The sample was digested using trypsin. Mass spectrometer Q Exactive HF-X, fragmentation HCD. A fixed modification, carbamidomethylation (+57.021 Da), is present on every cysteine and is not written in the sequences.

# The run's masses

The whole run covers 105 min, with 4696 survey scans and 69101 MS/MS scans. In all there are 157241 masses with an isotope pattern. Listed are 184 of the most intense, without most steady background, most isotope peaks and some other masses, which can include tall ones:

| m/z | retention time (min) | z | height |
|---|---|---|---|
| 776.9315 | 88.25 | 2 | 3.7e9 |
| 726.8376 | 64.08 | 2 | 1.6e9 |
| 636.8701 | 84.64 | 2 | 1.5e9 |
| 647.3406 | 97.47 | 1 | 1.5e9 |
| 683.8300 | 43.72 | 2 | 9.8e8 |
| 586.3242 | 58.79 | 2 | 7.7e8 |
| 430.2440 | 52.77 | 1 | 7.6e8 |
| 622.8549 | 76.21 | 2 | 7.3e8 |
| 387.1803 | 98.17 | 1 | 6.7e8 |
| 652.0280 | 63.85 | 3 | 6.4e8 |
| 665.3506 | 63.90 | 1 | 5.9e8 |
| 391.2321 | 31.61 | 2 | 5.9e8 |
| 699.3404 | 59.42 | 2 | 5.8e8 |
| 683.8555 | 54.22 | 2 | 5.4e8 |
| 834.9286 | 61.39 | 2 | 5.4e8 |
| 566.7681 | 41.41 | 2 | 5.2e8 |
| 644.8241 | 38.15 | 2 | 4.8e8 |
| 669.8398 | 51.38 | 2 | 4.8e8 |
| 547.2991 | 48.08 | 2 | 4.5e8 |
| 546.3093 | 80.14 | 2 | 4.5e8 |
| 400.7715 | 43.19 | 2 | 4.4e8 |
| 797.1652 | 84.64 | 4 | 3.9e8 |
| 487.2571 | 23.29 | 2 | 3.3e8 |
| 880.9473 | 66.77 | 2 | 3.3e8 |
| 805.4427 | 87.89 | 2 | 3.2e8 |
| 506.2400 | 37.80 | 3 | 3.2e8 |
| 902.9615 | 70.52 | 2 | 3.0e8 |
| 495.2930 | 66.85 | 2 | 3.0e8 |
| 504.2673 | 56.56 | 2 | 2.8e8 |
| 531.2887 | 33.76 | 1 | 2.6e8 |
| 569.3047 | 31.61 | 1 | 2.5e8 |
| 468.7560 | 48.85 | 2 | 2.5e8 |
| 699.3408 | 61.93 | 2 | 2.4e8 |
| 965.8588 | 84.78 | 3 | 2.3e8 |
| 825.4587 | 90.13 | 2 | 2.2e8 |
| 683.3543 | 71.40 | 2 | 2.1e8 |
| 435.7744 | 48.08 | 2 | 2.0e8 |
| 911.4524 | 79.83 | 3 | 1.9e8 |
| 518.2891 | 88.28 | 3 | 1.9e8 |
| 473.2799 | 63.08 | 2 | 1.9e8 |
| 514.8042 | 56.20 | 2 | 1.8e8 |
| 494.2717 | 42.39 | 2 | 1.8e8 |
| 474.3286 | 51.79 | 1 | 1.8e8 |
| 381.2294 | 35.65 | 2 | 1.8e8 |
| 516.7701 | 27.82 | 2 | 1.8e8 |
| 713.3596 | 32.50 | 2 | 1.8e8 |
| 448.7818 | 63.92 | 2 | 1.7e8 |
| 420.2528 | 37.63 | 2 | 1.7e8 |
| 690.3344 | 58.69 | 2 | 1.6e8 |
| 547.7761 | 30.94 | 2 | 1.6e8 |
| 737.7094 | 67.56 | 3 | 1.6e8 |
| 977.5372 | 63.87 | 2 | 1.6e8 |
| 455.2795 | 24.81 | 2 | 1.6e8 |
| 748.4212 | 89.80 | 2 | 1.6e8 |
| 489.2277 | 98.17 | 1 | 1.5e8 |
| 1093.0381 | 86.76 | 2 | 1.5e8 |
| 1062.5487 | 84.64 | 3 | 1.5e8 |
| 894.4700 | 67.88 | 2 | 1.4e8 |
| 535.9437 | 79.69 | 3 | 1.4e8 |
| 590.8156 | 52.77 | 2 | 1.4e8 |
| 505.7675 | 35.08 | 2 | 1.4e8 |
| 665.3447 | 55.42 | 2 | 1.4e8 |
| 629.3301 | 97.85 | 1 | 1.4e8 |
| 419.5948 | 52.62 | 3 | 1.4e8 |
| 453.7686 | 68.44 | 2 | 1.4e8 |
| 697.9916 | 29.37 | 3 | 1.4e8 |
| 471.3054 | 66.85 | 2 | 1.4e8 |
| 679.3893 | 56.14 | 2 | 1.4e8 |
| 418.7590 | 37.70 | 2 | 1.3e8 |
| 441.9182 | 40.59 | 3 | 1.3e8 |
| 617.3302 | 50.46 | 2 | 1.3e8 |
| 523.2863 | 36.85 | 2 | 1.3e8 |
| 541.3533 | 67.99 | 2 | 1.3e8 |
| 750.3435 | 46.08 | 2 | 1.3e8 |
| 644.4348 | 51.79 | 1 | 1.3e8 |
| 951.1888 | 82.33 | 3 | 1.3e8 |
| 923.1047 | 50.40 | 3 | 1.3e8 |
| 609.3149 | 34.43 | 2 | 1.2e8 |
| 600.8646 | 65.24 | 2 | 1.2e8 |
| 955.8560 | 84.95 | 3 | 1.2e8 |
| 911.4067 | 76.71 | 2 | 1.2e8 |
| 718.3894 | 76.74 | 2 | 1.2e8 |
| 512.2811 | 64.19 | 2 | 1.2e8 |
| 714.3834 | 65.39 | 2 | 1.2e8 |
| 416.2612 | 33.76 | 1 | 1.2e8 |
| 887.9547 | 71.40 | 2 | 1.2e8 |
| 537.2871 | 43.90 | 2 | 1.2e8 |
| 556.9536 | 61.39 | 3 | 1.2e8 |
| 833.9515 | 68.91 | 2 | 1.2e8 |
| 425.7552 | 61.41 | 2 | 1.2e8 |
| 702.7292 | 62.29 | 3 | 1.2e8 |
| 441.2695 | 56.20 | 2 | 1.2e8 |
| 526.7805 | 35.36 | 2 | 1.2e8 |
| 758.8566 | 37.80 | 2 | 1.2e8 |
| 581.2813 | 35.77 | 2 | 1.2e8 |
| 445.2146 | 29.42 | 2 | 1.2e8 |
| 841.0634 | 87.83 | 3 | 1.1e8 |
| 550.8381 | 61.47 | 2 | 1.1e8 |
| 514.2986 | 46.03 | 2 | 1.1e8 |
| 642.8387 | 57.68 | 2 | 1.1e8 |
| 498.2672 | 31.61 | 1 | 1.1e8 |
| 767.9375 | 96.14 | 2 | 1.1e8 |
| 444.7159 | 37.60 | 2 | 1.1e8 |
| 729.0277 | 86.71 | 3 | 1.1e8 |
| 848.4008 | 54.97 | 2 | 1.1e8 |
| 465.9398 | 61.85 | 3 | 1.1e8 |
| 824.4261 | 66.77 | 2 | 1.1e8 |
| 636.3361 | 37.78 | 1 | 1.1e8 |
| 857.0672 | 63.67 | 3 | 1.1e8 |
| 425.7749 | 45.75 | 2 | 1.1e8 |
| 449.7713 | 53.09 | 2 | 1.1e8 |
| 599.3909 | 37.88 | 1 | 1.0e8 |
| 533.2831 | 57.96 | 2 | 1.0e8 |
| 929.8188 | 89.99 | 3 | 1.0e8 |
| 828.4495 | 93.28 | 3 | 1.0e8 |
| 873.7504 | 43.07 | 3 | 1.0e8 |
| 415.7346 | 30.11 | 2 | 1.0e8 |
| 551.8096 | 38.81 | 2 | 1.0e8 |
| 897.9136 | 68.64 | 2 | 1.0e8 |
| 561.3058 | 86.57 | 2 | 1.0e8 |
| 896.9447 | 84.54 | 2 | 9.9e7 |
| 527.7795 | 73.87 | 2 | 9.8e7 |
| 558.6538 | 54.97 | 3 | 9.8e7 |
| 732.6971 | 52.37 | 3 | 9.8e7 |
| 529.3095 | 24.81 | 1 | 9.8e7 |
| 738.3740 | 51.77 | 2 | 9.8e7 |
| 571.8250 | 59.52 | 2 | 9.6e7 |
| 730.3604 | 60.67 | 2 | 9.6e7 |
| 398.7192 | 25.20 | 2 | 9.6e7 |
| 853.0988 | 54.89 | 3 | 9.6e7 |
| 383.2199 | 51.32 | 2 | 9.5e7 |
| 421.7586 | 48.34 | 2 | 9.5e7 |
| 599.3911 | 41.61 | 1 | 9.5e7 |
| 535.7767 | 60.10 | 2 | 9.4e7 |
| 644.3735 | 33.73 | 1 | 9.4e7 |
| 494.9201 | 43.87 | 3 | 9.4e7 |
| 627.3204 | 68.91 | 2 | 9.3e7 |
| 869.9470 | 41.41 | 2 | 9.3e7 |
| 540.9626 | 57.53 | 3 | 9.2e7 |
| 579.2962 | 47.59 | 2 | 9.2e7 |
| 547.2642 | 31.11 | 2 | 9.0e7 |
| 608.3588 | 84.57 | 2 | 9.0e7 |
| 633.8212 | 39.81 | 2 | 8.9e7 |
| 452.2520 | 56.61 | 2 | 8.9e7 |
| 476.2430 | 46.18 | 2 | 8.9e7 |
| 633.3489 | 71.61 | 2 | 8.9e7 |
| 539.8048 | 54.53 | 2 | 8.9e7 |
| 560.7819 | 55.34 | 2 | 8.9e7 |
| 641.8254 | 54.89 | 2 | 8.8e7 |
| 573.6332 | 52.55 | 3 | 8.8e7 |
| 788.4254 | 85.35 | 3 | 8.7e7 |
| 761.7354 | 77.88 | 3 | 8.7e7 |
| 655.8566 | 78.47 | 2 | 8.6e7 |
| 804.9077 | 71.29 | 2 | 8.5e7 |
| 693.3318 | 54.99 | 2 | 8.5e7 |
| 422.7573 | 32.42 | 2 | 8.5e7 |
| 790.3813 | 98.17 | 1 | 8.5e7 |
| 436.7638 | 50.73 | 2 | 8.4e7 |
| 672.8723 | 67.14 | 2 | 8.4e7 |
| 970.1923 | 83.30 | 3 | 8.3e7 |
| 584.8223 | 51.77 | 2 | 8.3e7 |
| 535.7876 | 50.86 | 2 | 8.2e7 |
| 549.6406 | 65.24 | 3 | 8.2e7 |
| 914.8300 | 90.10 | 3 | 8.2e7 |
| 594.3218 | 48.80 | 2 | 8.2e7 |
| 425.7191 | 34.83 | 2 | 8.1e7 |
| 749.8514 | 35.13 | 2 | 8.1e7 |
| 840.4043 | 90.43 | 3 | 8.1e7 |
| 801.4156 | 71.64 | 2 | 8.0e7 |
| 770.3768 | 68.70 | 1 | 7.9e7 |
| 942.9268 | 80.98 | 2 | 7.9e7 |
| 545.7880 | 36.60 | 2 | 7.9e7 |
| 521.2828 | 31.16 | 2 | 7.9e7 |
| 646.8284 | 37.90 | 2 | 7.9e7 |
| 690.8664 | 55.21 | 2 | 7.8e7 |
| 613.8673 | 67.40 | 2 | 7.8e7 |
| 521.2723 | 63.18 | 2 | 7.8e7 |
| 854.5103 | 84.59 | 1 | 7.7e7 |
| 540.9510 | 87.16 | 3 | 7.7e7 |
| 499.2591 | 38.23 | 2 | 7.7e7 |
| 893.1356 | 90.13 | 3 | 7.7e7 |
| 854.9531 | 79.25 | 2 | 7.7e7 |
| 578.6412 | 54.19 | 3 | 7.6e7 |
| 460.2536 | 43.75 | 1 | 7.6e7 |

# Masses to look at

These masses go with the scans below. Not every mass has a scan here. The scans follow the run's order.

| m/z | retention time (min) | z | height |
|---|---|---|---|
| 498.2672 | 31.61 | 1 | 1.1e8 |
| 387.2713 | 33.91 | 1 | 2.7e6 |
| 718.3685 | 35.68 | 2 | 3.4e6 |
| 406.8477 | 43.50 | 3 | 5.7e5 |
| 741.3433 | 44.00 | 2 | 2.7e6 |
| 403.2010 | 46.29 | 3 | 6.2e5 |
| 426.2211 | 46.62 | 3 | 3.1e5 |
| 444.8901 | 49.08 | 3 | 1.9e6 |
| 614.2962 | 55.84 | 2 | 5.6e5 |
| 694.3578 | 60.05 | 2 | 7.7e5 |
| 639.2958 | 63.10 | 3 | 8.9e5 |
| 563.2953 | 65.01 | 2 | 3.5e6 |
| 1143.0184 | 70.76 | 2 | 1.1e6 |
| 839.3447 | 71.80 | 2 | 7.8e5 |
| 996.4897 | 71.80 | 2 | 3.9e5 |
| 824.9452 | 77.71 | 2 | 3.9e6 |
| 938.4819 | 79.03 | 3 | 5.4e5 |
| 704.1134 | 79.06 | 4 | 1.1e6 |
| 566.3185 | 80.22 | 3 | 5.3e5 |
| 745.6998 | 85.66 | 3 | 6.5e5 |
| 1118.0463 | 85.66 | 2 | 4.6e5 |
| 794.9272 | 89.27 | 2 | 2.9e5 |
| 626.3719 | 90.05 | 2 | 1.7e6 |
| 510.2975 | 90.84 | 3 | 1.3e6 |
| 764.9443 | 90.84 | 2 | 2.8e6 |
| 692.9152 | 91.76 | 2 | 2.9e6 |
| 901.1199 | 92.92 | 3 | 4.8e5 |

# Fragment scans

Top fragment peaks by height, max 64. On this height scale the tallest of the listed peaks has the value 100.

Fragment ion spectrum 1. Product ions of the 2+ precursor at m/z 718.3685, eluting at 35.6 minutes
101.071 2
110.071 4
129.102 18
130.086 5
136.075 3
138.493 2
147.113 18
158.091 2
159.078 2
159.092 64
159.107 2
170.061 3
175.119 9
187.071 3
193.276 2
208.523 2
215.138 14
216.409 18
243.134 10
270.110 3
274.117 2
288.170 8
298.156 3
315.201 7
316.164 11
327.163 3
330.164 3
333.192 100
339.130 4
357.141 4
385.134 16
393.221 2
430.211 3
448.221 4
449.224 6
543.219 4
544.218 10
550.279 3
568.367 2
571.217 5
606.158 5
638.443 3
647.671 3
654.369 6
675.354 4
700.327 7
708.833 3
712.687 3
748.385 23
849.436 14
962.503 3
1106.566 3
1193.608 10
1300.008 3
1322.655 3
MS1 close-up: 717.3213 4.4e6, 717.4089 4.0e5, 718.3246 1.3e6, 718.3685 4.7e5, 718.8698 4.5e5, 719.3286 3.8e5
Leading candidate: IESGSITPTTGTSGK (99%)
Annotation:
101.071 2 ?
110.071 4 ?
129.102 18 y1-H2O
130.086 5 y1-NH3
136.075 3 ?
138.493 2 ?
147.113 18 y1
158.091 2 ?
159.078 2 ?
159.092 64 ?
159.107 2 ?
170.061 3 ?
175.119 9 ?
187.071 3 ?
193.276 2 ?
208.523 2 ?
215.138 14 a2
216.409 18 ?
243.134 10 b2
270.110 3 ?
274.117 2 ?
288.170 8 ?
298.156 3 ?
315.201 7 ?
316.164 11 ?
327.163 3 ?
330.164 3 b3
333.192 100 ?
339.130 4 ?
357.141 4 ?
385.134 16 ?
393.221 2 ?
430.211 3 ?
448.221 4 ?
449.224 6 ?
543.219 4 ?
544.218 10 ?
550.279 3 y6
568.367 2 ?
571.217 5 ?
606.158 5 ?
638.443 3 ?
647.671 3 ?
654.369 6 ?
675.354 4 ?
700.327 7 ?
708.833 3 ?
712.687 3 ?
748.385 23 y8
849.436 14 y9
962.503 3 y10
1106.566 3 y12
1193.608 10 y13
1300.008 3 ?
1322.655 3 y14

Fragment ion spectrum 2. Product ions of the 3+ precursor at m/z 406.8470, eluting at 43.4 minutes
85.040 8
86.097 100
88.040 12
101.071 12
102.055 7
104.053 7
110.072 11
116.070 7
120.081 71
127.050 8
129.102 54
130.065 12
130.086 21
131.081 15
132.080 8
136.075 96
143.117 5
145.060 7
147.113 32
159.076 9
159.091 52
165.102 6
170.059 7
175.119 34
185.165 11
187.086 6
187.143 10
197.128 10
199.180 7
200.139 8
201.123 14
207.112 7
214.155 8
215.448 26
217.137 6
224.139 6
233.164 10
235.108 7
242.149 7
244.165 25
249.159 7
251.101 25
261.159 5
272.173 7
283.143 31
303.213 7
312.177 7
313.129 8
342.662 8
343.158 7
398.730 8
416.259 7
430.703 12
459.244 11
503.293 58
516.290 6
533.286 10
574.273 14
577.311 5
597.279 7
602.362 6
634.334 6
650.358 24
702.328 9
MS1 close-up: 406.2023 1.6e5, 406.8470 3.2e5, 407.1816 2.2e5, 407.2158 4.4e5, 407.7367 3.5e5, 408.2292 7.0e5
Leading candidate: DGWSAQDFHR (99%)
Annotation:
85.040 8 ?
86.097 100 ?
88.040 12 a1
101.071 12 immonium Q
102.055 7 ?
104.053 7 ?
110.072 11 immonium H
116.070 7 ?
120.081 71 immonium F
127.050 8 ?
129.102 54 ?
130.065 12 ?
130.086 21 ?
131.081 15 ?
132.080 8 ?
136.075 96 ?
143.117 5 ?
145.060 7 a2
147.113 32 ?
159.076 9 ?
159.091 52 immonium W
165.102 6 ?
170.059 7 ?
175.119 34 y1
185.165 11 ?
187.086 6 ?
187.143 10 ?
197.128 10 ?
199.180 7 ?
200.139 8 ?
201.123 14 ?
207.112 7 ?
214.155 8 ?
215.448 26 ?
217.137 6 ?
224.139 6 ?
233.164 10 ?
235.108 7 ?
242.149 7 ?
244.165 25 ?
249.159 7 ?
251.101 25 ?
261.159 5 ?
272.173 7 ?
283.143 31 ?
303.213 7 ?
312.177 7 y2
313.129 8 ?
342.662 8 y5-H2O++
343.158 7 y5-NH3++
398.730 8 ?
416.259 7 ?
430.703 12 y7++
459.244 11 y3
503.293 58 ?
516.290 6 ?
533.286 10 ?
574.273 14 y4
577.311 5 ?
597.279 7 ?
602.362 6 ?
634.334 6 ?
650.358 24 ?
702.328 9 y5

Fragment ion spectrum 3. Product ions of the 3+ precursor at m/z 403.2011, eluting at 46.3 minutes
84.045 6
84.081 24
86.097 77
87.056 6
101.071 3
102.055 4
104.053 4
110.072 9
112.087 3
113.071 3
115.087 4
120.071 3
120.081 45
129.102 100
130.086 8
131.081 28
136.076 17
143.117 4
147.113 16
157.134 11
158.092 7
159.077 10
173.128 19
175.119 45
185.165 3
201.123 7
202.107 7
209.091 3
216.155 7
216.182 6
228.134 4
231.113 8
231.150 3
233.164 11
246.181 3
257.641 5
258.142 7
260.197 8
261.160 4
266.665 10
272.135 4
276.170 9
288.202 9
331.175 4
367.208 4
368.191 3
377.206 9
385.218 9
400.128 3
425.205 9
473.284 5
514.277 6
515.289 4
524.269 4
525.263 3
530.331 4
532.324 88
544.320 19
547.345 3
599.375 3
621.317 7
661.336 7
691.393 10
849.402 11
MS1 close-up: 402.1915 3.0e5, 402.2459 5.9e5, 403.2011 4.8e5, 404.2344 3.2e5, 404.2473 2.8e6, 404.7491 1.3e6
Leading candidate: SASLGMFHTTR (99%)
Annotation:
84.045 6 ?
84.081 24 ?
86.097 77 immonium L/I
87.056 6 ?
101.071 3 ?
102.055 4 ?
104.053 4 immonium M
110.072 9 immonium H
112.087 3 immonium R-NH3
113.071 3 ?
115.087 4 ?
120.071 3 ?
120.081 45 immonium F
129.102 100 ?
130.086 8 ?
131.081 28 a2
136.076 17 ?
143.117 4 ?
147.113 16 ?
157.134 11 ?
158.092 7 y1-NH3
159.077 10 b2
173.128 19 ?
175.119 45 y1
185.165 3 ?
201.123 7 ?
202.107 7 ?
209.091 3 ?
216.155 7 ?
216.182 6 ?
228.134 4 ?
231.113 8 ?
231.150 3 ?
233.164 11 ?
246.181 3 ?
257.641 5 y4++
258.142 7 ?
260.197 8 ?
261.160 4 ?
266.665 10 ?
272.135 4 ?
276.170 9 y2
288.202 9 ?
331.175 4 y5++
367.208 4 ?
368.191 3 ?
377.206 9 ?
385.218 9 ?
400.128 3 ?
425.205 9 y7++
473.284 5 ?
514.277 6 y4
515.289 4 ?
524.269 4 ?
525.263 3 y9++
530.331 4 ?
532.324 88 ?
544.320 19 ?
547.345 3 ?
599.375 3 ?
621.317 7 ?
661.336 7 y5
691.393 10 ?
849.402 11 y7

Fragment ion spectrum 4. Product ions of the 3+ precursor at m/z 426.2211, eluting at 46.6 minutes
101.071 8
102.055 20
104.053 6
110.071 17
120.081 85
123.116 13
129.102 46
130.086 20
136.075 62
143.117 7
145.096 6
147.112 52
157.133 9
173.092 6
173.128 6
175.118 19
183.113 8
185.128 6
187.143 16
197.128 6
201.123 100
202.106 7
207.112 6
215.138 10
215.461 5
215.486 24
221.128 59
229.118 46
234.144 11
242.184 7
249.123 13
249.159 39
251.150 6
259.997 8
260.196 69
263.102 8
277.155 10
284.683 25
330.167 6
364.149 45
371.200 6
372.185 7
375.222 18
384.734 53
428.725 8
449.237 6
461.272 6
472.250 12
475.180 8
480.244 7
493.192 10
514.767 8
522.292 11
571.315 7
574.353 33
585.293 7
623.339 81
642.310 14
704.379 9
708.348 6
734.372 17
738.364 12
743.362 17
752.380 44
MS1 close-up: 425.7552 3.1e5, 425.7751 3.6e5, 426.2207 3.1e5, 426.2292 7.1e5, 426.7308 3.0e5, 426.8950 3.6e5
Leading candidate: TFATLTGHCIR (90%)
Annotation:
101.071 8 ?
102.055 20 ?
104.053 6 ?
110.071 17 immonium H
120.081 85 immonium F
123.116 13 ?
129.102 46 ?
130.086 20 ?
136.075 62 ?
143.117 7 ?
145.096 6 ?
147.112 52 ?
157.133 9 ?
173.092 6 ?
173.128 6 ?
175.118 19 y1
183.113 8 ?
185.128 6 ?
187.143 16 ?
197.128 6 ?
201.123 100 ?
202.106 7 ?
207.112 6 ?
215.138 10 ?
215.461 5 ?
215.486 24 ?
221.128 59 a2
229.118 46 ?
234.144 11 ?
242.184 7 ?
249.123 13 b2
249.159 39 ?
251.150 6 ?
259.997 8 ?
260.196 69 ?
263.102 8 ?
277.155 10 ?
284.683 25 ?
330.167 6 ?
364.149 45 ?
371.200 6 ?
372.185 7 y6++
375.222 18 ?
384.734 53 ?
428.725 8 y7++
449.237 6 ?
461.272 6 ?
472.250 12 ?
475.180 8 ?
480.244 7 ?
493.192 10 ?
514.767 8 y9++
522.292 11 ?
571.315 7 ?
574.353 33 ?
585.293 7 y4
623.339 81 ?
642.310 14 y5
704.379 9 ?
708.348 6 ?
734.372 17 ?
738.364 12 ?
743.362 17 y6
752.380 44 ?

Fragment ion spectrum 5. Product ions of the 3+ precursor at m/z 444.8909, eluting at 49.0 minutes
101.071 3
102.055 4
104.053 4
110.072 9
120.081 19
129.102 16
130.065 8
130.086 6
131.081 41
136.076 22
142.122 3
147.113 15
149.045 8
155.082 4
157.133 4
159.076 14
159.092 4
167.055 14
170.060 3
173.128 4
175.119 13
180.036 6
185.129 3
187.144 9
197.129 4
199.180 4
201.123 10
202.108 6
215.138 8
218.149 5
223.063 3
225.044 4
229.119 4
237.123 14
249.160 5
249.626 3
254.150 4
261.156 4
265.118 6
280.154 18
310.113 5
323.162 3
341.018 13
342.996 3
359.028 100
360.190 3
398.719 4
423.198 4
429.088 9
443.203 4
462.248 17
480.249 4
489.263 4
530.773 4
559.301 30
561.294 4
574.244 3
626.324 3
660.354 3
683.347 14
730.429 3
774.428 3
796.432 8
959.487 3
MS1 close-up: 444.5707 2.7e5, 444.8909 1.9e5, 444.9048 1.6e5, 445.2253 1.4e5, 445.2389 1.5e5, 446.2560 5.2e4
Leading candidate: FGHTMVTPGVMR (99%)
Annotation:
101.071 3 ?
102.055 4 ?
104.053 4 immonium M
110.072 9 immonium H
120.081 19 immonium F
129.102 16 ?
130.065 8 ?
130.086 6 ?
131.081 41 ?
136.076 22 ?
142.122 3 ?
147.113 15 ?
149.045 8 ?
155.082 4 ?
157.133 4 ?
159.076 14 ?
159.092 4 ?
167.055 14 ?
170.060 3 ?
173.128 4 ?
175.119 13 y1
180.036 6 ?
185.129 3 ?
187.144 9 ?
197.129 4 ?
199.180 4 ?
201.123 10 ?
202.108 6 ?
215.138 8 ?
218.149 5 ?
223.063 3 ?
225.044 4 ?
229.119 4 ?
237.123 14 ?
249.160 5 ?
249.626 3 ?
254.150 4 int(PGV)
261.156 4 ?
265.118 6 ?
280.154 18 y5++
310.113 5 ?
323.162 3 ?
341.018 13 ?
342.996 3 ?
359.028 100 ?
360.190 3 ?
398.719 4 ?
423.198 4 ?
429.088 9 ?
443.203 4 b4
462.248 17 y4
480.249 4 ?
489.263 4 ?
530.773 4 ?
559.301 30 y5
561.294 4 ?
574.244 3 b5
626.324 3 ?
660.354 3 y6
683.347 14 ?
730.429 3 ?
774.428 3 ?
796.432 8 ?
959.487 3 ?
Probable second peptide in the scan: SALTYIGHDINK, 3+, precursor 444.57. Ions: y1 147.113, b2 159.076, y2 261.156, y4 489.263, y5 626.324, y6 683.347, y7 796.432, y8 959.487

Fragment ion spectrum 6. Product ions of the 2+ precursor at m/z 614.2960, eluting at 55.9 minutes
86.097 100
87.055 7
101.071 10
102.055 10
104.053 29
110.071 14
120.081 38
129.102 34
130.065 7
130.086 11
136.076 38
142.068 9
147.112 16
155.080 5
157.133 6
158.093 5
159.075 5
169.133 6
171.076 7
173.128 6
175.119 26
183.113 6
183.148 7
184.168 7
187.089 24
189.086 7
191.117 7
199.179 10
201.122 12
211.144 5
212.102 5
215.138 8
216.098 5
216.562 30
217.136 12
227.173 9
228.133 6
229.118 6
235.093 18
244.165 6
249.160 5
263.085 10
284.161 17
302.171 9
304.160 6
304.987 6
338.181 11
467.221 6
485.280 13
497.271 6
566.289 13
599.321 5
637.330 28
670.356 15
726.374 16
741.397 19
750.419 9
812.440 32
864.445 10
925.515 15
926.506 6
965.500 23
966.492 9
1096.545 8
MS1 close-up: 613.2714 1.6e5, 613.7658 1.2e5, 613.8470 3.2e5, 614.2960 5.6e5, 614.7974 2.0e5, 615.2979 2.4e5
Leading candidate: MMTNLAVEYR (99%)
Annotation:
86.097 100 immonium L/I
87.055 7 immonium N
101.071 10 ?
102.055 10 immonium E
104.053 29 immonium M
110.071 14 ?
120.081 38 ?
129.102 34 ?
130.065 7 ?
130.086 11 ?
136.076 38 immonium Y
142.068 9 ?
147.112 16 ?
155.080 5 ?
157.133 6 ?
158.093 5 y1-NH3
159.075 5 ?
169.133 6 ?
171.076 7 ?
173.128 6 ?
175.119 26 y1
183.113 6 ?
183.148 7 ?
184.168 7 ?
187.089 24 ?
189.086 7 ?
191.117 7 ?
199.179 10 ?
201.122 12 ?
211.144 5 ?
212.102 5 ?
215.138 8 ?
216.098 5 ?
216.562 30 ?
217.136 12 ?
227.173 9 ?
228.133 6 ?
229.118 6 ?
235.093 18 a2
244.165 6 ?
249.160 5 ?
263.085 10 b2
284.161 17 ?
302.171 9 ?
304.160 6 ?
304.987 6 ?
338.181 11 y2
467.221 6 y3
485.280 13 ?
497.271 6 ?
566.289 13 y4
599.321 5 ?
637.330 28 y5
670.356 15 ?
726.374 16 ?
741.397 19 ?
750.419 9 y6
812.440 32 ?
864.445 10 y7
925.515 15 ?
926.506 6 ?
965.500 23 y8
966.492 9 ?
1096.545 8 y9

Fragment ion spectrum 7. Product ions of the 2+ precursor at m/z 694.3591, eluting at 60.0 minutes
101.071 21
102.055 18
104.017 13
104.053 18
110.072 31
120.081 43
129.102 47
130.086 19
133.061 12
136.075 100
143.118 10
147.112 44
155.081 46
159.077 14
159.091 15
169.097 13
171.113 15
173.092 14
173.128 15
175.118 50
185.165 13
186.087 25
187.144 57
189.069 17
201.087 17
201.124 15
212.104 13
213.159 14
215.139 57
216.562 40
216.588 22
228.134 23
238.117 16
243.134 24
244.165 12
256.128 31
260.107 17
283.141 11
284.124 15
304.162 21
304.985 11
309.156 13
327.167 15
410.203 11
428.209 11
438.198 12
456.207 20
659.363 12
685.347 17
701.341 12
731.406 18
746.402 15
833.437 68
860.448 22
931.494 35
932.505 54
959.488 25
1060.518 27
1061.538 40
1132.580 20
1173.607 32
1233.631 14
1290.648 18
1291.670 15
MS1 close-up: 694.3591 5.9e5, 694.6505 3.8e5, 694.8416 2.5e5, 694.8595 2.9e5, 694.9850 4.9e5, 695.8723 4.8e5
Leading candidate: PGTAEVSSILEER (99%)
Annotation:
101.071 21 ?
102.055 18 immonium E
104.017 13 ?
104.053 18 ?
110.072 31 ?
120.081 43 ?
129.102 47 ?
130.086 19 ?
133.061 12 ?
136.075 100 ?
143.118 10 ?
147.112 44 ?
155.081 46 b2
159.077 14 ?
159.091 15 ?
169.097 13 ?
171.113 15 ?
173.092 14 ?
173.128 15 ?
175.118 50 y1
185.165 13 ?
186.087 25 ?
187.144 57 ?
189.069 17 ?
201.087 17 ?
201.124 15 ?
212.104 13 ?
213.159 14 ?
215.139 57 ?
216.562 40 ?
216.588 22 ?
228.134 23 a3
238.117 16 b3-H2O
243.134 24 ?
244.165 12 ?
256.128 31 b3
260.107 17 ?
283.141 11 ?
284.124 15 ?
304.162 21 y2
304.985 11 ?
309.156 13 b4-H2O
327.167 15 b4
410.203 11 ?
428.209 11 a5
438.198 12 b5-H2O
456.207 20 b5
659.363 12 y5
685.347 17 parent-H2O++
701.341 12 ?
731.406 18 ?
746.402 15 y6
833.437 68 y7
860.448 22 ?
931.494 35 ?
932.505 54 y8
959.488 25 ?
1060.518 27 ?
1061.538 40 y9
1132.580 20 y10
1173.607 32 ?
1233.631 14 y11
1290.648 18 y12
1291.670 15 ?

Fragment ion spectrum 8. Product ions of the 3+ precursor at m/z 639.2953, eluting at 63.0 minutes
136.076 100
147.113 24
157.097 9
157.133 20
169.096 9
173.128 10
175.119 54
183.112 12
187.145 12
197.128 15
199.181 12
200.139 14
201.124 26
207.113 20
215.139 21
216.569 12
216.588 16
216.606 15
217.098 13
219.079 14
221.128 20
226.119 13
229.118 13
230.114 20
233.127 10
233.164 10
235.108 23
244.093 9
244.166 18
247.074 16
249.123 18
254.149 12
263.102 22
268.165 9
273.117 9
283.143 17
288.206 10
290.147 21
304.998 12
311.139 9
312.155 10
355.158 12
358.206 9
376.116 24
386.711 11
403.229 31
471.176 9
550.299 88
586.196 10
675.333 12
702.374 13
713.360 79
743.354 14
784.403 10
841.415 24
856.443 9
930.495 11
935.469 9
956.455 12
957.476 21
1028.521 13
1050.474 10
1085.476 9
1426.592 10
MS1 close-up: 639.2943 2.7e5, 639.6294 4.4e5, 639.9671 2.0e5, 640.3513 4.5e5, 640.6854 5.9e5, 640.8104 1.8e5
Leading candidate: no peptide assigned

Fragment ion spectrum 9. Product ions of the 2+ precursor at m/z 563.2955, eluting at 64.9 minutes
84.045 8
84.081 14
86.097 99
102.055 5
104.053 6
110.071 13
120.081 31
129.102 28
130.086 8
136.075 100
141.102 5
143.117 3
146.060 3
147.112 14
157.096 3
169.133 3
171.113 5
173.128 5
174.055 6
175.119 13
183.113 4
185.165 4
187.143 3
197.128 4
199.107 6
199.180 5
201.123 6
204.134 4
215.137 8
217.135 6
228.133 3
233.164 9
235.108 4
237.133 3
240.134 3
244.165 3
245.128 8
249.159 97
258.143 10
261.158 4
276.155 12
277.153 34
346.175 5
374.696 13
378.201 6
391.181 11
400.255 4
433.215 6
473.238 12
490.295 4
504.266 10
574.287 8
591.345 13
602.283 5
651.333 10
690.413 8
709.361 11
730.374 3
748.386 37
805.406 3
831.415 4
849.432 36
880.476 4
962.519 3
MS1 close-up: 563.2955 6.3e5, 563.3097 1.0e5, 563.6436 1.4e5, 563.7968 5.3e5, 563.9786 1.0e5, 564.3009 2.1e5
Leading candidate: YITPFLDEK (99%)
Annotation:
84.045 8 immonium E-H2O
84.081 14 immonium K-NH3
86.097 99 immonium L/I
102.055 5 immonium E
104.053 6 ?
110.071 13 ?
120.081 31 immonium F
129.102 28 y1-H2O
130.086 8 y1-NH3
136.075 100 immonium Y
141.102 5 ?
143.117 3 ?
146.060 3 ?
147.112 14 y1
157.096 3 ?
169.133 3 ?
171.113 5 int(TP-CO)
173.128 5 ?
174.055 6 ?
175.119 13 ?
183.113 4 ?
185.165 4 ?
187.143 3 int(IT-CO)
197.128 4 int(IT-H2O)
199.107 6 int(TP)
199.180 5 ?
201.123 6 ?
204.134 4 ?
215.137 8 int(IT)
217.135 6 int(PF-CO)
228.133 3 ?
233.164 9 int(FL-CO)
235.108 4 ?
237.133 3 ?
240.134 3 ?
244.165 3 ?
245.128 8 int(PF)
249.159 97 a2
258.143 10 y2-H2O
261.158 4 int(FL)
276.155 12 y2
277.153 34 b2
346.175 5 int(TPF)
374.696 13 y6++
378.201 6 b3
391.181 11 y3
400.255 4 ?
433.215 6 ?
473.238 12 int(PFLD)
490.295 4 ?
504.266 10 y4
574.287 8 ?
591.345 13 ?
602.283 5 int(PFLDE)
651.333 10 y5
690.413 8 ?
709.361 11 ?
730.374 3 y6-H2O
748.386 37 y6
805.406 3 ?
831.415 4 y7-H2O
849.432 36 y7
880.476 4 ?
962.519 3 y8

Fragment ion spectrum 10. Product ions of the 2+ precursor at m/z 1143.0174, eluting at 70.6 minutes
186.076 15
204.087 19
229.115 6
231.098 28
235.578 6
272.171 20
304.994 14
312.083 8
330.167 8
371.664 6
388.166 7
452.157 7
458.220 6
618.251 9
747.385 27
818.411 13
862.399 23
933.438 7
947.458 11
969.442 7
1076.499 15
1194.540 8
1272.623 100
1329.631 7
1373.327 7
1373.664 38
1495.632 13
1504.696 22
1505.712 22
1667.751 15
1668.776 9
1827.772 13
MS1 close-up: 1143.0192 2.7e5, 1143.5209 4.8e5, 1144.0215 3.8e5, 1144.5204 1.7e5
Leading candidate: no peptide assigned

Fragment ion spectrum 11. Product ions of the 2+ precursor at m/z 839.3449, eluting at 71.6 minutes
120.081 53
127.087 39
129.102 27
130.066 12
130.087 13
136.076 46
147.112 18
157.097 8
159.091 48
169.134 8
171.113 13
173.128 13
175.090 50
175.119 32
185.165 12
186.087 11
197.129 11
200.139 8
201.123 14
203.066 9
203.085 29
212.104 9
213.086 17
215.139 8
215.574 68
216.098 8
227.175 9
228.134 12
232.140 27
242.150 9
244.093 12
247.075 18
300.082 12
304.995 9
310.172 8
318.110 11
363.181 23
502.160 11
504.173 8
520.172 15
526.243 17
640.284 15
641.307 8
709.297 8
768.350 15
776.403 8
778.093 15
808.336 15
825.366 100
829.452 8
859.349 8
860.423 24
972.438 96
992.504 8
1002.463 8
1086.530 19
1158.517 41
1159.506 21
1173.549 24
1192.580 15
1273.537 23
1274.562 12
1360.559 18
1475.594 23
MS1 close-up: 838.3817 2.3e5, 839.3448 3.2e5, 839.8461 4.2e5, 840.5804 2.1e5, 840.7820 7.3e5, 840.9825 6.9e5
Leading candidate: AMDSDWFGQNYMGR (99%)
Annotation:
120.081 53 immonium F
127.087 39 ?
129.102 27 ?
130.066 12 ?
130.087 13 ?
136.076 46 immonium Y
147.112 18 ?
157.097 8 ?
159.091 48 immonium W
169.134 8 ?
171.113 13 ?
173.128 13 ?
175.090 50 a2
175.119 32 y1
185.165 12 ?
186.087 11 int(GQ)
197.129 11 ?
200.139 8 ?
201.123 14 ?
203.066 9 int(DS)
203.085 29 b2
212.104 9 ?
213.086 17 ?
215.139 8 ?
215.574 68 ?
216.098 8 ?
227.175 9 ?
228.134 12 ?
232.140 27 y2
242.150 9 ?
244.093 12 ?
247.075 18 int(MD)
300.082 12 ?
304.995 9 ?
310.172 8 ?
318.110 11 b3
363.181 23 y3
502.160 11 b5-H2O
504.173 8 int(DSDW)
520.172 15 b5
526.243 17 y4
640.284 15 y5
641.307 8 ?
709.297 8 ?
768.350 15 y6
776.403 8 ?
778.093 15 ?
808.336 15 y7-NH3
825.366 100 y7
829.452 8 ?
859.349 8 ?
860.423 24 ?
972.438 96 y8
992.504 8 ?
1002.463 8 ?
1086.530 19 ?
1158.517 41 y9
1159.506 21 ?
1173.549 24 ?
1192.580 15 ?
1273.537 23 y10
1274.562 12 ?
1360.559 18 y11
1475.594 23 y12

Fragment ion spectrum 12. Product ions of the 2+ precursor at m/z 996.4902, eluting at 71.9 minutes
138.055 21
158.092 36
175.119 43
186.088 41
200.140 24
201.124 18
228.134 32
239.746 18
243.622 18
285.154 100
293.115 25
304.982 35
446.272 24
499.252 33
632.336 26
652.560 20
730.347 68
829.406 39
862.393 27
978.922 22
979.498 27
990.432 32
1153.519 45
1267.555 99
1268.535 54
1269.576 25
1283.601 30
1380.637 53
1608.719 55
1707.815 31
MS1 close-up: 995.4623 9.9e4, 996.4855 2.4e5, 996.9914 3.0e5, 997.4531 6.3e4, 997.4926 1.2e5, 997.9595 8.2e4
Leading candidate: NAVVDLINYQDDADVATR (99%)
Annotation:
138.055 21 ?
158.092 36 a2
175.119 43 y1
186.088 41 b2
200.140 24 int(IN-CO)
201.124 18 ?
228.134 32 int(IN)
239.746 18 ?
243.622 18 ?
285.154 100 b3
293.115 25 ?
304.982 35 ?
446.272 24 y4
499.252 33 b5
632.336 26 y6
652.560 20 ?
730.347 68 y7-NH3
829.406 39 ?
862.393 27 y8
978.922 22 ?
979.498 27 ?
990.432 32 ?
1153.519 45 y10
1267.555 99 y11
1268.535 54 ?
1269.576 25 ?
1283.601 30 ?
1380.637 53 y12
1608.719 55 ?
1707.815 31 y15

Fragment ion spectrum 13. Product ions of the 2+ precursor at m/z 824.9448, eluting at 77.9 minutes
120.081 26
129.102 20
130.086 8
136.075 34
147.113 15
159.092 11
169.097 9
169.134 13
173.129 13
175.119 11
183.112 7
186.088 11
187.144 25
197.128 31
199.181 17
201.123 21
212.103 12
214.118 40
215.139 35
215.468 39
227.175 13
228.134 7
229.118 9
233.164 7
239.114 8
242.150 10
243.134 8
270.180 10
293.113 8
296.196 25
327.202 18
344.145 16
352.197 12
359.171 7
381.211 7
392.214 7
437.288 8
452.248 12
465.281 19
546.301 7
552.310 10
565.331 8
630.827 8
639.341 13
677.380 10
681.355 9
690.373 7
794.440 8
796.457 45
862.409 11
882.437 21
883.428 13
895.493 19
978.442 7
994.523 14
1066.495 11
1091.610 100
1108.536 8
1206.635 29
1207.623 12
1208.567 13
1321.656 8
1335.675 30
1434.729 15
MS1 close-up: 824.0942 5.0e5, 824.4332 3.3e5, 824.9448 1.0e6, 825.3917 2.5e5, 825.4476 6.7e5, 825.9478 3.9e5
Leading candidate: LTVEDPVTVE(+14.02)YITR (55%); alternatively none of these (45%)
Annotation:
120.081 26 ?
129.102 20 ?
130.086 8 ?
136.075 34 immonium Y
147.113 15 ?
159.092 11 ?
169.097 9 ?
169.134 13 ?
173.129 13 ?
175.119 11 y1
183.112 7 ?
186.088 11 ?
187.144 25 a2
197.128 31 b2-H2O
199.181 17 ?
201.123 21 ?
212.103 12 ?
214.118 40 ?
215.139 35 b2
215.468 39 ?
227.175 13 ?
228.134 7 ?
229.118 9 ?
233.164 7 ?
239.114 8 ?
242.150 10 ?
243.134 8 ?
270.180 10 ?
293.113 8 ?
296.196 25 b3-H2O
327.202 18 ?
344.145 16 int(VED)
352.197 12 ?
359.171 7 ?
381.211 7 ?
392.214 7 ?
437.288 8 ?
452.248 12 ?
465.281 19 ?
546.301 7 y9++
552.310 10 y4
565.331 8 ?
630.827 8 ?
639.341 13 ?
677.380 10 ?
681.355 9 ?
690.373 7 ?
794.440 8 y6
796.457 45 ?
862.409 11 ?
882.437 21 ?
883.428 13 ?
895.493 19 y7
978.442 7 ?
994.523 14 ?
1066.495 11 ?
1091.610 100 y9
1108.536 8 ?
1206.635 29 y10
1207.623 12 ?
1208.567 13 ?
1321.656 8 ?
1335.675 30 y11
1434.729 15 y12

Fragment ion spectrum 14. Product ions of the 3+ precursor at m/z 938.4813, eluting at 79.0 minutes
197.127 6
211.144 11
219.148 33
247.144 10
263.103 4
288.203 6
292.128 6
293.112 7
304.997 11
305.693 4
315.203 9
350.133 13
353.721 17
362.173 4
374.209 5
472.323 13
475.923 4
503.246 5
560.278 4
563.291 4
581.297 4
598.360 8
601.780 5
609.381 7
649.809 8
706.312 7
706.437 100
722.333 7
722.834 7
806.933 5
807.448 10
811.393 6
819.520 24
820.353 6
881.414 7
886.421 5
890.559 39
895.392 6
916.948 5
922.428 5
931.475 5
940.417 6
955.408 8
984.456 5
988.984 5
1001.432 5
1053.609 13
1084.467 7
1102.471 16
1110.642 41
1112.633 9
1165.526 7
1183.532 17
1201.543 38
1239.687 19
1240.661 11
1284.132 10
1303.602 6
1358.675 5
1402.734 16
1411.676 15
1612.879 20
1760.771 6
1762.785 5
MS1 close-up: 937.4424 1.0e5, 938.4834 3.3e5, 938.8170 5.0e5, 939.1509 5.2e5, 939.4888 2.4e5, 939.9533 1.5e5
Leading candidate: VFDSGDGVSHTVPIYEGYALPHAILR (99%)
Annotation:
197.127 6 int(VP)
211.144 11 int(PI)
219.148 33 a2
247.144 10 b2
263.103 4 int(FD)
288.203 6 y2
292.128 6 int(GYA)
293.112 7 int(YE)
304.997 11 ?
305.693 4 ?
315.203 9 ?
350.133 13 int(FDS)
353.721 17 y6++
362.173 4 b3
374.209 5 int(PIY)
472.323 13 y4
475.923 4 ?
503.246 5 int(PIYE)
560.278 4 ?
563.291 4 ?
581.297 4 ?
598.360 8 ?
601.780 5 ?
609.381 7 y5
649.809 8 b13++
706.312 7 ?
706.437 100 y6
722.333 7 ?
722.834 7 ?
806.933 5 y14++
807.448 10 ?
811.393 6 ?
819.520 24 y7
820.353 6 ?
881.414 7 ?
886.421 5 ?
890.559 39 y8
895.392 6 ?
916.948 5 ?
922.428 5 ?
931.475 5 ?
940.417 6 ?
955.408 8 ?
984.456 5 ?
988.984 5 ?
1001.432 5 b10
1053.609 13 y9
1084.467 7 b11-H2O
1102.471 16 b11
1110.642 41 y10
1112.633 9 ?
1165.526 7 ?
1183.532 17 b12-H2O
1201.543 38 b12
1239.687 19 y11
1240.661 11 ?
1284.132 10 y24++
1303.602 6 ?
1358.675 5 ?
1402.734 16 y12
1411.676 15 b14
1612.879 20 y14
1760.771 6 ?
1762.785 5 ?

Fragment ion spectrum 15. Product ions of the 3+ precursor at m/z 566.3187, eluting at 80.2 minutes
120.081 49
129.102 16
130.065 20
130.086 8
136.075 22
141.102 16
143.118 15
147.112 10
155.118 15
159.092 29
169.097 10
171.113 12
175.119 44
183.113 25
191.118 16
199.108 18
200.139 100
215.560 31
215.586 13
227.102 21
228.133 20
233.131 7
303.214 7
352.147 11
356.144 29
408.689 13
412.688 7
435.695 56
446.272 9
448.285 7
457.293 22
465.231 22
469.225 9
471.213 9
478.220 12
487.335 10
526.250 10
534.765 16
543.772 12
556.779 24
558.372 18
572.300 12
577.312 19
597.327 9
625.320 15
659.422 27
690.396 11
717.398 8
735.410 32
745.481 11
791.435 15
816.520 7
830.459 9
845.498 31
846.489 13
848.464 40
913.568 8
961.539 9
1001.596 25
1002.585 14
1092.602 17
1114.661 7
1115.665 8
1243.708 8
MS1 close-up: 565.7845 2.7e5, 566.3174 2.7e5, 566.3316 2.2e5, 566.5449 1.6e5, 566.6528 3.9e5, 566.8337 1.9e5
Leading candidate: NLPEELGVWTAAVR(+14.02)K (55%); alternatively none of these (45%)
Annotation:
120.081 49 ?
129.102 16 y1-H2O
130.065 20 ?
130.086 8 y1-NH3
136.075 22 ?
141.102 16 ?
143.118 15 ?
147.112 10 y1
155.118 15 ?
159.092 29 immonium W
169.097 10 ?
171.113 12 ?
175.119 44 ?
183.113 25 ?
191.118 16 ?
199.108 18 ?
200.139 100 a2
215.560 31 ?
215.586 13 ?
227.102 21 ?
228.133 20 b2
233.131 7 ?
303.214 7 ?
352.147 11 ?
356.144 29 int(PEE)
408.689 13 ?
412.688 7 ?
435.695 56 ?
446.272 9 ?
448.285 7 ?
457.293 22 ?
465.231 22 ?
469.225 9 int(LPEE)
471.213 9 ?
478.220 12 ?
487.335 10 y4
526.250 10 int(PEELG)
534.765 16 ?
543.772 12 ?
556.779 24 ?
558.372 18 y5
572.300 12 ?
577.312 19 ?
597.327 9 ?
625.320 15 int(PEELGV)
659.422 27 y6
690.396 11 ?
717.398 8 ?
735.410 32 y13++
745.481 11 ?
791.435 15 ?
816.520 7 ?
830.459 9 ?
845.498 31 y7
846.489 13 ?
848.464 40 ?
913.568 8 ?
961.539 9 ?
1001.596 25 y9
1002.585 14 ?
1092.602 17 ?
1114.661 7 y10
1115.665 8 y10 isotope
1243.708 8 y11

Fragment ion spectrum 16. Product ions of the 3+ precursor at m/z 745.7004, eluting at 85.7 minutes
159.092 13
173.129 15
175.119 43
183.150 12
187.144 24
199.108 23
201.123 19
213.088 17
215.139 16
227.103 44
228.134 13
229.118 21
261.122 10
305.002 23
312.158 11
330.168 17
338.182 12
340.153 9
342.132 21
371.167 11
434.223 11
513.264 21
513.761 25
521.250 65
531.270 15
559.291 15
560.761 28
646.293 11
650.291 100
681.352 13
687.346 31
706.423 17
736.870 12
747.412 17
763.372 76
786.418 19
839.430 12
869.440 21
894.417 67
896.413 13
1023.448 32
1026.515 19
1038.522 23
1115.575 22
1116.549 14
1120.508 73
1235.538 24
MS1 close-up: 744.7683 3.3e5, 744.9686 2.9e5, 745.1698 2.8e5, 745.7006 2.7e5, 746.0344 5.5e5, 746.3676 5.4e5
Leading candidate: VGVTMAQVTIDPEMLESCVR (99%)
Annotation:
159.092 13 ?
173.129 15 int(VT-CO)
175.119 43 y1
183.150 12 ?
187.144 24 int(TI-CO)
199.108 23 int(PE-CO)
201.123 19 int(VT)
213.088 17 int(DP)
215.139 16 int(TI)
227.103 44 int(PE)
228.134 13 int(QV)
229.118 21 int(ID)
261.122 10 ?
305.002 23 ?
312.158 11 ?
330.168 17 int(TID)
338.182 12 ?
340.153 9 ?
342.132 21 int(DPE)
371.167 11 ?
434.223 11 y3
513.264 21 ?
513.761 25 ?
521.250 65 y4
531.270 15 ?
559.291 15 b6
560.761 28 y9++
646.293 11 ?
650.291 100 y5
681.352 13 ?
687.346 31 b7
706.423 17 ?
736.870 12 ?
747.412 17 ?
763.372 76 y6
786.418 19 b8
839.430 12 ?
869.440 21 ?
894.417 67 y7
896.413 13 ?
1023.448 32 y8
1026.515 19 ?
1038.522 23 ?
1115.575 22 b11
1116.549 14 ?
1120.508 73 y9
1235.538 24 y10

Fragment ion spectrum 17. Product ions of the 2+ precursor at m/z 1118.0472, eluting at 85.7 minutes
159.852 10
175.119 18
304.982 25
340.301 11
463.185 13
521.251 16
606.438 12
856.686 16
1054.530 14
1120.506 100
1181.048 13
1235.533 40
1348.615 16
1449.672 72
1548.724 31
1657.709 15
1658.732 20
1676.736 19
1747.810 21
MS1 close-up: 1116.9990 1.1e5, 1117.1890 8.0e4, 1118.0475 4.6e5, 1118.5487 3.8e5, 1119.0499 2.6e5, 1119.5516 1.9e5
Same neutral mass as scan 16, in a different charge state and at about the same time. Recurring here: scan 16's y1, y4, y9 and y10.
Leading candidate: VGVTMAQVTIDPEMLESCVR (90%)
Annotation:
159.852 10 ?
175.119 18 y1
304.982 25 ?
340.301 11 ?
463.185 13 ?
521.251 16 y4
606.438 12 ?
856.686 16 ?
1054.530 14 ?
1120.506 100 y9
1181.048 13 ?
1235.533 40 y10
1348.615 16 y11
1449.672 72 y12
1548.724 31 y13
1657.709 15 ?
1658.732 20 ?
1676.736 19 ?
1747.810 21 y15

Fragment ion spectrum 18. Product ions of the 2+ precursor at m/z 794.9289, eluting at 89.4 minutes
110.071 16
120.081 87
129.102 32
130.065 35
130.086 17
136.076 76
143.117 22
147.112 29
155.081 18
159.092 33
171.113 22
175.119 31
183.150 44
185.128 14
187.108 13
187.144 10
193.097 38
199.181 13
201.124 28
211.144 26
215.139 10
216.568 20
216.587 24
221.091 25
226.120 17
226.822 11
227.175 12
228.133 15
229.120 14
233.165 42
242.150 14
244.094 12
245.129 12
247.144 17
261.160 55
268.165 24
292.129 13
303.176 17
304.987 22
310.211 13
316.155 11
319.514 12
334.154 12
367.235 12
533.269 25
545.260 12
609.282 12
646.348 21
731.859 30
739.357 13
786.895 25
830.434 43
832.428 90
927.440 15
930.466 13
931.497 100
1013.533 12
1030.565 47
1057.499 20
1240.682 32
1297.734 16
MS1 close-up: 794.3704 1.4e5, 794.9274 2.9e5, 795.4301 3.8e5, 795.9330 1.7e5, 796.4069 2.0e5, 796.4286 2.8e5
Leading candidate: GYAGPIVVWLTEQR (99%)
Annotation:
110.071 16 ?
120.081 87 ?
129.102 32 ?
130.065 35 ?
130.086 17 ?
136.076 76 immonium Y
143.117 22 ?
147.112 29 ?
155.081 18 ?
159.092 33 immonium W
171.113 22 ?
175.119 31 y1
183.150 44 ?
185.128 14 ?
187.108 13 ?
187.144 10 ?
193.097 38 a2
199.181 13 ?
201.124 28 ?
211.144 26 ?
215.139 10 ?
216.568 20 ?
216.587 24 ?
221.091 25 b2
226.120 17 int(AGP)
226.822 11 ?
227.175 12 ?
228.133 15 ?
229.120 14 ?
233.165 42 ?
242.150 14 ?
244.094 12 ?
245.129 12 ?
247.144 17 ?
261.160 55 ?
268.165 24 int(GPI)
292.129 13 b3
303.176 17 y2
304.987 22 ?
310.211 13 int(PIV)
316.155 11 ?
319.514 12 ?
334.154 12 ?
367.235 12 int(GPIV)
533.269 25 y4
545.260 12 ?
609.282 12 ?
646.348 21 y5
731.859 30 ?
739.357 13 ?
786.895 25 ?
830.434 43 ?
832.428 90 y6
927.440 15 ?
930.466 13 ?
931.497 100 y7
1013.533 12 y8-NH3
1030.565 47 y8
1057.499 20 ?
1240.682 32 ?
1297.734 16 y11

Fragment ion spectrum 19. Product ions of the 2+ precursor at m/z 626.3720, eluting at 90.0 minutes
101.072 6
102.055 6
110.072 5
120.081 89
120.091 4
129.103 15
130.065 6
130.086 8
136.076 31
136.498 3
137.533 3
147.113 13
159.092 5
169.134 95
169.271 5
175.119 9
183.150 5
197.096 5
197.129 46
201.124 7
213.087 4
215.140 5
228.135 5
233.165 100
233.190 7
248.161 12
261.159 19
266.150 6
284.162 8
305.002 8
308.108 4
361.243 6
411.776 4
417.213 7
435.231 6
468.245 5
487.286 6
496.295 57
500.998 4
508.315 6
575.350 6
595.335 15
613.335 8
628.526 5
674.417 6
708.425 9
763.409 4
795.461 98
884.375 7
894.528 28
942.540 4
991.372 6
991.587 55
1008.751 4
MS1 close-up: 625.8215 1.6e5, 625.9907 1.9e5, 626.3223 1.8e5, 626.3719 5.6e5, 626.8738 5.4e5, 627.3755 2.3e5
Leading candidate: FIPVSLSFLTK (99%)
Annotation:
101.072 6 ?
102.055 6 ?
110.072 5 ?
120.081 89 immonium F
120.091 4 ?
129.103 15 y1-H2O
130.065 6 ?
130.086 8 y1-NH3
136.076 31 ?
136.498 3 ?
137.533 3 ?
147.113 13 y1
159.092 5 ?
169.134 95 int(PV-CO)
169.271 5 ?
175.119 9 ?
183.150 5 ?
197.096 5 ?
197.129 46 int(PV)
201.124 7 int(SL)
213.087 4 ?
215.140 5 int(LT)
228.135 5 ?
233.165 100 a2
233.190 7 ?
248.161 12 y2
261.159 19 b2
266.150 6 int(PVS-H2O)
284.162 8 int(PVS)
305.002 8 ?
308.108 4 ?
361.243 6 y3
411.776 4 ?
417.213 7 ?
435.231 6 ?
468.245 5 ?
487.286 6 y9-H2O++
496.295 57 y9++
500.998 4 ?
508.315 6 y4
575.350 6 ?
595.335 15 y5
613.335 8 ?
628.526 5 ?
674.417 6 ?
708.425 9 y6
763.409 4 ?
795.461 98 y7
884.375 7 ?
894.528 28 y8
942.540 4 ?
991.372 6 ?
991.587 55 y9
1008.751 4 ?

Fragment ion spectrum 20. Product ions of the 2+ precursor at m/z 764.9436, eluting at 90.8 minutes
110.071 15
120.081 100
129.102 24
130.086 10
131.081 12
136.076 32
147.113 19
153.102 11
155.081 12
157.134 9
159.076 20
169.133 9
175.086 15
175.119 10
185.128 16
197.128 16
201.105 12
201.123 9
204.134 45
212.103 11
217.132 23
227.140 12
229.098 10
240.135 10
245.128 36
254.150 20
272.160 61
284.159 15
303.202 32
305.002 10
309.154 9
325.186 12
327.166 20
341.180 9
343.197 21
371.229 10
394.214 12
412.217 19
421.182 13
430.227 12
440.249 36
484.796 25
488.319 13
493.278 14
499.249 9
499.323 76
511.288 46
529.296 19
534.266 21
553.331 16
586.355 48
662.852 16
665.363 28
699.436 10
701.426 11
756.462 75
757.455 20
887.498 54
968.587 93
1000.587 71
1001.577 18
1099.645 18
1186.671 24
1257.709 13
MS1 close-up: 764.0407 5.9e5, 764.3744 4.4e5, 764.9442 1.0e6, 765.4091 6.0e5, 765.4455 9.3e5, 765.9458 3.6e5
Leading candidate: SALASVIMGLSPVVGK (99%)
Annotation:
110.071 15 ?
120.081 100 ?
129.102 24 y1-H2O
130.086 10 y1-NH3
131.081 12 a2
136.076 32 ?
147.113 19 y1
153.102 11 ?
155.081 12 ?
157.134 9 int(AL-CO)
159.076 20 b2
169.133 9 int(PV-CO)
175.086 15 ?
175.119 10 ?
185.128 16 int(AL)
197.128 16 int(PV)
201.105 12 ?
201.123 9 int(LS)
204.134 45 y2
212.103 11 ?
217.132 23 ?
227.140 12 ?
229.098 10 ?
240.135 10 ?
245.128 36 ?
254.150 20 b3-H2O
272.160 61 b3
284.159 15 int(SPV)
303.202 32 y3
305.002 10 ?
309.154 9 ?
325.186 12 b4-H2O
327.166 20 ?
341.180 9 ?
343.197 21 b4
371.229 10 int(LASV)
394.214 12 ?
412.217 19 b5-H2O
421.182 13 ?
430.227 12 b5
440.249 36 ?
484.796 25 ?
488.319 13 ?
493.278 14 ?
499.249 9 ?
499.323 76 y5
511.288 46 b6-H2O
529.296 19 b6
534.266 21 ?
553.331 16 ?
586.355 48 y6
662.852 16 ?
665.363 28 ?
699.436 10 y7
701.426 11 ?
756.462 75 y8
757.455 20 ?
887.498 54 y9
968.587 93 ?
1000.587 71 y10
1001.577 18 ?
1099.645 18 y11
1186.671 24 y12
1257.709 13 y13

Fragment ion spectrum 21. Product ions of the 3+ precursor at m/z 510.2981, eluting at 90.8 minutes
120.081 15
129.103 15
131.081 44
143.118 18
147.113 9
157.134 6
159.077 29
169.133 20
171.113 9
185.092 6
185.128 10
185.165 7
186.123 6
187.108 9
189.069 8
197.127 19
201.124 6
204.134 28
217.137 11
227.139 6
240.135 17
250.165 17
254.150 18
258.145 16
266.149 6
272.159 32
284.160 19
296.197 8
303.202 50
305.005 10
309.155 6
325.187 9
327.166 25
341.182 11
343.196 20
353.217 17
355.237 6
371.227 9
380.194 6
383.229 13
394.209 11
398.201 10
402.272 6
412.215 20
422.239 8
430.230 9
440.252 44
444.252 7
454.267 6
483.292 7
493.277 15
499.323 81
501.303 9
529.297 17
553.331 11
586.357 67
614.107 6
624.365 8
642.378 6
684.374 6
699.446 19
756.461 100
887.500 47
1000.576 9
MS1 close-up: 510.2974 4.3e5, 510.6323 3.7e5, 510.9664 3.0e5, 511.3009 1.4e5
Same neutral mass as scan 20, in a different charge state and at about the same time. Recurring here: scan 20's y2, y3, y5, y6, y7, y8, y9 and y10.
Leading candidate: SALASVIMGLSPVVGK (99%)
Annotation:
120.081 15 ?
129.103 15 y1-H2O
131.081 44 a2
143.118 18 int(GL-CO)
147.113 9 y1
157.134 6 int(AL-CO)
159.077 29 b2
169.133 20 int(PV-CO)
171.113 9 int(GL)
185.092 6 int(SP)
185.128 10 int(AL)
185.165 7 ?
186.123 6 y2-H2O
187.108 9 y2-NH3
189.069 8 int(MG)
197.127 19 int(PV)
201.124 6 int(LS)
204.134 28 y2
217.137 11 ?
227.139 6 ?
240.135 17 int(ASV-H2O)
250.165 17 y5++
254.150 18 b3-H2O
258.145 16 int(ASV)
266.149 6 int(SPV-H2O)
272.159 32 b3
284.160 19 int(SPV)
296.197 8 int(PVV)
303.202 50 y3
305.005 10 ?
309.155 6 ?
325.187 9 b4-H2O
327.166 25 ?
341.182 11 ?
343.196 20 b4
353.217 17 int(PVVG)
355.237 6 ?
371.227 9 int(LASV)
380.194 6 ?
383.229 13 int(SPVV)
394.209 11 ?
398.201 10 ?
402.272 6 y4
412.215 20 b5-H2O
422.239 8 ?
430.230 9 b5
440.252 44 ?
444.252 7 y9++
454.267 6 ?
483.292 7 ?
493.277 15 ?
499.323 81 y5
501.303 9 a6
529.297 17 b6
553.331 11 ?
586.357 67 y6
614.107 6 ?
624.365 8 b7-H2O
642.378 6 b7
684.374 6 ?
699.446 19 y7
756.461 100 y8
887.500 47 y9
1000.576 9 y10

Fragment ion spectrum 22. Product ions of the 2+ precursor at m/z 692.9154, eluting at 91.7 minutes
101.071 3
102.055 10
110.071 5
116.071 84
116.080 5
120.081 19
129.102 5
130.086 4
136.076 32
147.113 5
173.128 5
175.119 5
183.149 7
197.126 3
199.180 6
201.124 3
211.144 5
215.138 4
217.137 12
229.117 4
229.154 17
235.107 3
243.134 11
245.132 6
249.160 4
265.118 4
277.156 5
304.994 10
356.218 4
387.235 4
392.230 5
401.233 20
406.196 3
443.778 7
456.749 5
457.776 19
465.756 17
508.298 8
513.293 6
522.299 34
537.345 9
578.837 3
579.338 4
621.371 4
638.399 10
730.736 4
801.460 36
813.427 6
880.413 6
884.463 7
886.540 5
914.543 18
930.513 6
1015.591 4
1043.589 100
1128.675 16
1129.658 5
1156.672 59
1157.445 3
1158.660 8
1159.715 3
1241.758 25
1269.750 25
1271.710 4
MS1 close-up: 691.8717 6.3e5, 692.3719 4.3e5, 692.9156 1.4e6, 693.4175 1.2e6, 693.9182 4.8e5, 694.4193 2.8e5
Leading candidate: GR(+14.02)VPITYIELLP (85%); alternatively none of these (15%)
Annotation:
101.071 3 ?
102.055 10 immonium E
110.071 5 ?
116.071 84 y1
116.080 5 ?
120.081 19 ?
129.102 5 ?
130.086 4 ?
136.076 32 immonium Y
147.113 5 ?
173.128 5 ?
175.119 5 ?
183.149 7 ?
197.126 3 int(VP)
199.180 6 ?
201.124 3 ?
211.144 5 y2-H2O
215.138 4 int(IT)
217.137 12 ?
229.117 4 ?
229.154 17 y2
235.107 3 ?
243.134 11 int(IE)
245.132 6 ?
249.160 4 int(YI-CO)
265.118 4 int(TY)
277.156 5 int(YI)
304.994 10 ?
356.218 4 int(IEL)
387.235 4 ?
392.230 5 b7-H2O++
401.233 20 b7++
406.196 3 int(YIE)
443.778 7 ?
456.749 5 ?
457.776 19 b8++
465.756 17 ?
508.298 8 ?
513.293 6 b9-H2O++
522.299 34 b9++
537.345 9 b5
578.837 3 b10++
579.338 4 b10++ isotope
621.371 4 b6-NH3
638.399 10 b6
730.736 4 ?
801.460 36 b7
813.427 6 ?
880.413 6 ?
884.463 7 ?
886.540 5 ?
914.543 18 b8
930.513 6 ?
1015.591 4 a9
1043.589 100 b9
1128.675 16 a10
1129.658 5 ?
1156.672 59 b10
1157.445 3 ?
1158.660 8 ?
1159.715 3 ?
1241.758 25 a11
1269.750 25 b11
1271.710 4 ?

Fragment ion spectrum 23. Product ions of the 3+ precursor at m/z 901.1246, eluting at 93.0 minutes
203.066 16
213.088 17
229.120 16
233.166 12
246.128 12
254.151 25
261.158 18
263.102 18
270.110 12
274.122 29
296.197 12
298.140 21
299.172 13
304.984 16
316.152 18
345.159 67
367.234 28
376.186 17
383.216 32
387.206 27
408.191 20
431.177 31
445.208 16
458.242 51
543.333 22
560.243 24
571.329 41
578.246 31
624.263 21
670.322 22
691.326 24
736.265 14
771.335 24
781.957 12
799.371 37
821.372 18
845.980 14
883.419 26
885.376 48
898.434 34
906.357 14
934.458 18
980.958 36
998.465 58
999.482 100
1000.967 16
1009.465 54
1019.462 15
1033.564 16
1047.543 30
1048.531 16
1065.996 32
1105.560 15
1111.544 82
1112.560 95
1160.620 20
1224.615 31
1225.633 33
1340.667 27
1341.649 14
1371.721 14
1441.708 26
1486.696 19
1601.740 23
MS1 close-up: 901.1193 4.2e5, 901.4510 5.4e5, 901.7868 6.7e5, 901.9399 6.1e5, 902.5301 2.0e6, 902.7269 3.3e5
Leading candidate: ALCLLLGPDFCTDIITVETADHAR (90%)
Annotation:
203.066 16 ?
213.088 17 int(PD)
229.120 16 int(DI)
233.166 12 ?
246.128 12 int(LC-CO)
254.151 25 ?
261.158 18 ?
263.102 18 int(DF)
270.110 12 int(GPD)
274.122 29 int(LC)
296.197 12 ?
298.140 21 ?
299.172 13 ?
304.984 16 ?
316.152 18 ?
345.159 67 b3
367.234 28 ?
376.186 17 ?
383.216 32 y3
387.206 27 int(LCL)
408.191 20 ?
431.177 31 ?
445.208 16 ?
458.242 51 b4
543.333 22 a5
560.243 24 ?
571.329 41 b5
578.246 31 ?
624.263 21 ?
670.322 22 y6
691.326 24 ?
736.265 14 ?
771.335 24 ?
781.957 12 ?
799.371 37 y7
821.372 18 ?
845.980 14 ?
883.419 26 ?
885.376 48 ?
898.434 34 y8
906.357 14 ?
934.458 18 ?
980.958 36 y17++
998.465 58 ?
999.482 100 y9
1000.967 16 y18-NH3++
1009.465 54 y18++
1019.462 15 ?
1033.564 16 ?
1047.543 30 ?
1048.531 16 ?
1065.996 32 y19++
1105.560 15 ?
1111.544 82 ?
1112.560 95 y10
1160.620 20 ?
1224.615 31 ?
1225.633 33 y11
1340.667 27 y12
1341.649 14 ?
1371.721 14 ?
1441.708 26 y13
1486.696 19 ?
1601.740 23 y14
Probable second peptide in the scan: DSIDFILLNFSEM(+15.99)NK, 2+, precursor 901.44. Ions: b2 203.066, b3 316.152, y3 408.191, b4 431.177, b5 578.246, y5 624.263, b6 691.326, y6 771.335, y7 885.376, y9 1111.544

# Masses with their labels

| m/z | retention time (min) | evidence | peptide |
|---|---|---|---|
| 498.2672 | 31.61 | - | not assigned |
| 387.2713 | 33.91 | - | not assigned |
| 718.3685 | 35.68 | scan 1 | IESGSITPTTGTSGK |
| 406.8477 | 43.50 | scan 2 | DGWSAQDFHR |
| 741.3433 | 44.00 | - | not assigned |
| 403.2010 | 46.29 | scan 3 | SASLGMFHTTR |
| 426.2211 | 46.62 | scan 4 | TFATLTGHCIR |
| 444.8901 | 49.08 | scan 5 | FGHTMVTPGVMR |
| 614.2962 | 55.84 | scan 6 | MMTNLAVEYR |
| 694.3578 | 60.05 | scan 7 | PGTAEVSSILEER |
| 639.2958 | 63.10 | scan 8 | not assigned |
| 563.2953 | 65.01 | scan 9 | YITPFLDEK |
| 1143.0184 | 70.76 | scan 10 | not assigned |
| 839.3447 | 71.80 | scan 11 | AMDSDWFGQNYMGR |
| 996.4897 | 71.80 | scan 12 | NAVVDLINYQDDADVATR |
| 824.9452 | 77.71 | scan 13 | LTVEDPVTVE(+14.02)YITR (uncertain) |
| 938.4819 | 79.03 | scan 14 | VFDSGDGVSHTVPIYEGYALPHAILR |
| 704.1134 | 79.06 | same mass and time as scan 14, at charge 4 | VFDSGDGVSHTVPIYEGYALPHAILR |
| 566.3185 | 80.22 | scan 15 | NLPEELGVWTAAVR(+14.02)K (uncertain) |
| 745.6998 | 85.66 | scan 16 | VGVTMAQVTIDPEMLESCVR |
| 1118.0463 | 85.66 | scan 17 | VGVTMAQVTIDPEMLESCVR |
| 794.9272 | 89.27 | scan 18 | GYAGPIVVWLTEQR |
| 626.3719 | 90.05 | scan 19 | FIPVSLSFLTK |
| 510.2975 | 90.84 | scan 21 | SALASVIMGLSPVVGK |
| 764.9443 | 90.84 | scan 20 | SALASVIMGLSPVVGK |
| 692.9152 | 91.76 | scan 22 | GR(+14.02)VPITYIELLP |
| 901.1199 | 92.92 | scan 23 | ALCLLLGPDFCTDIITVETADHAR |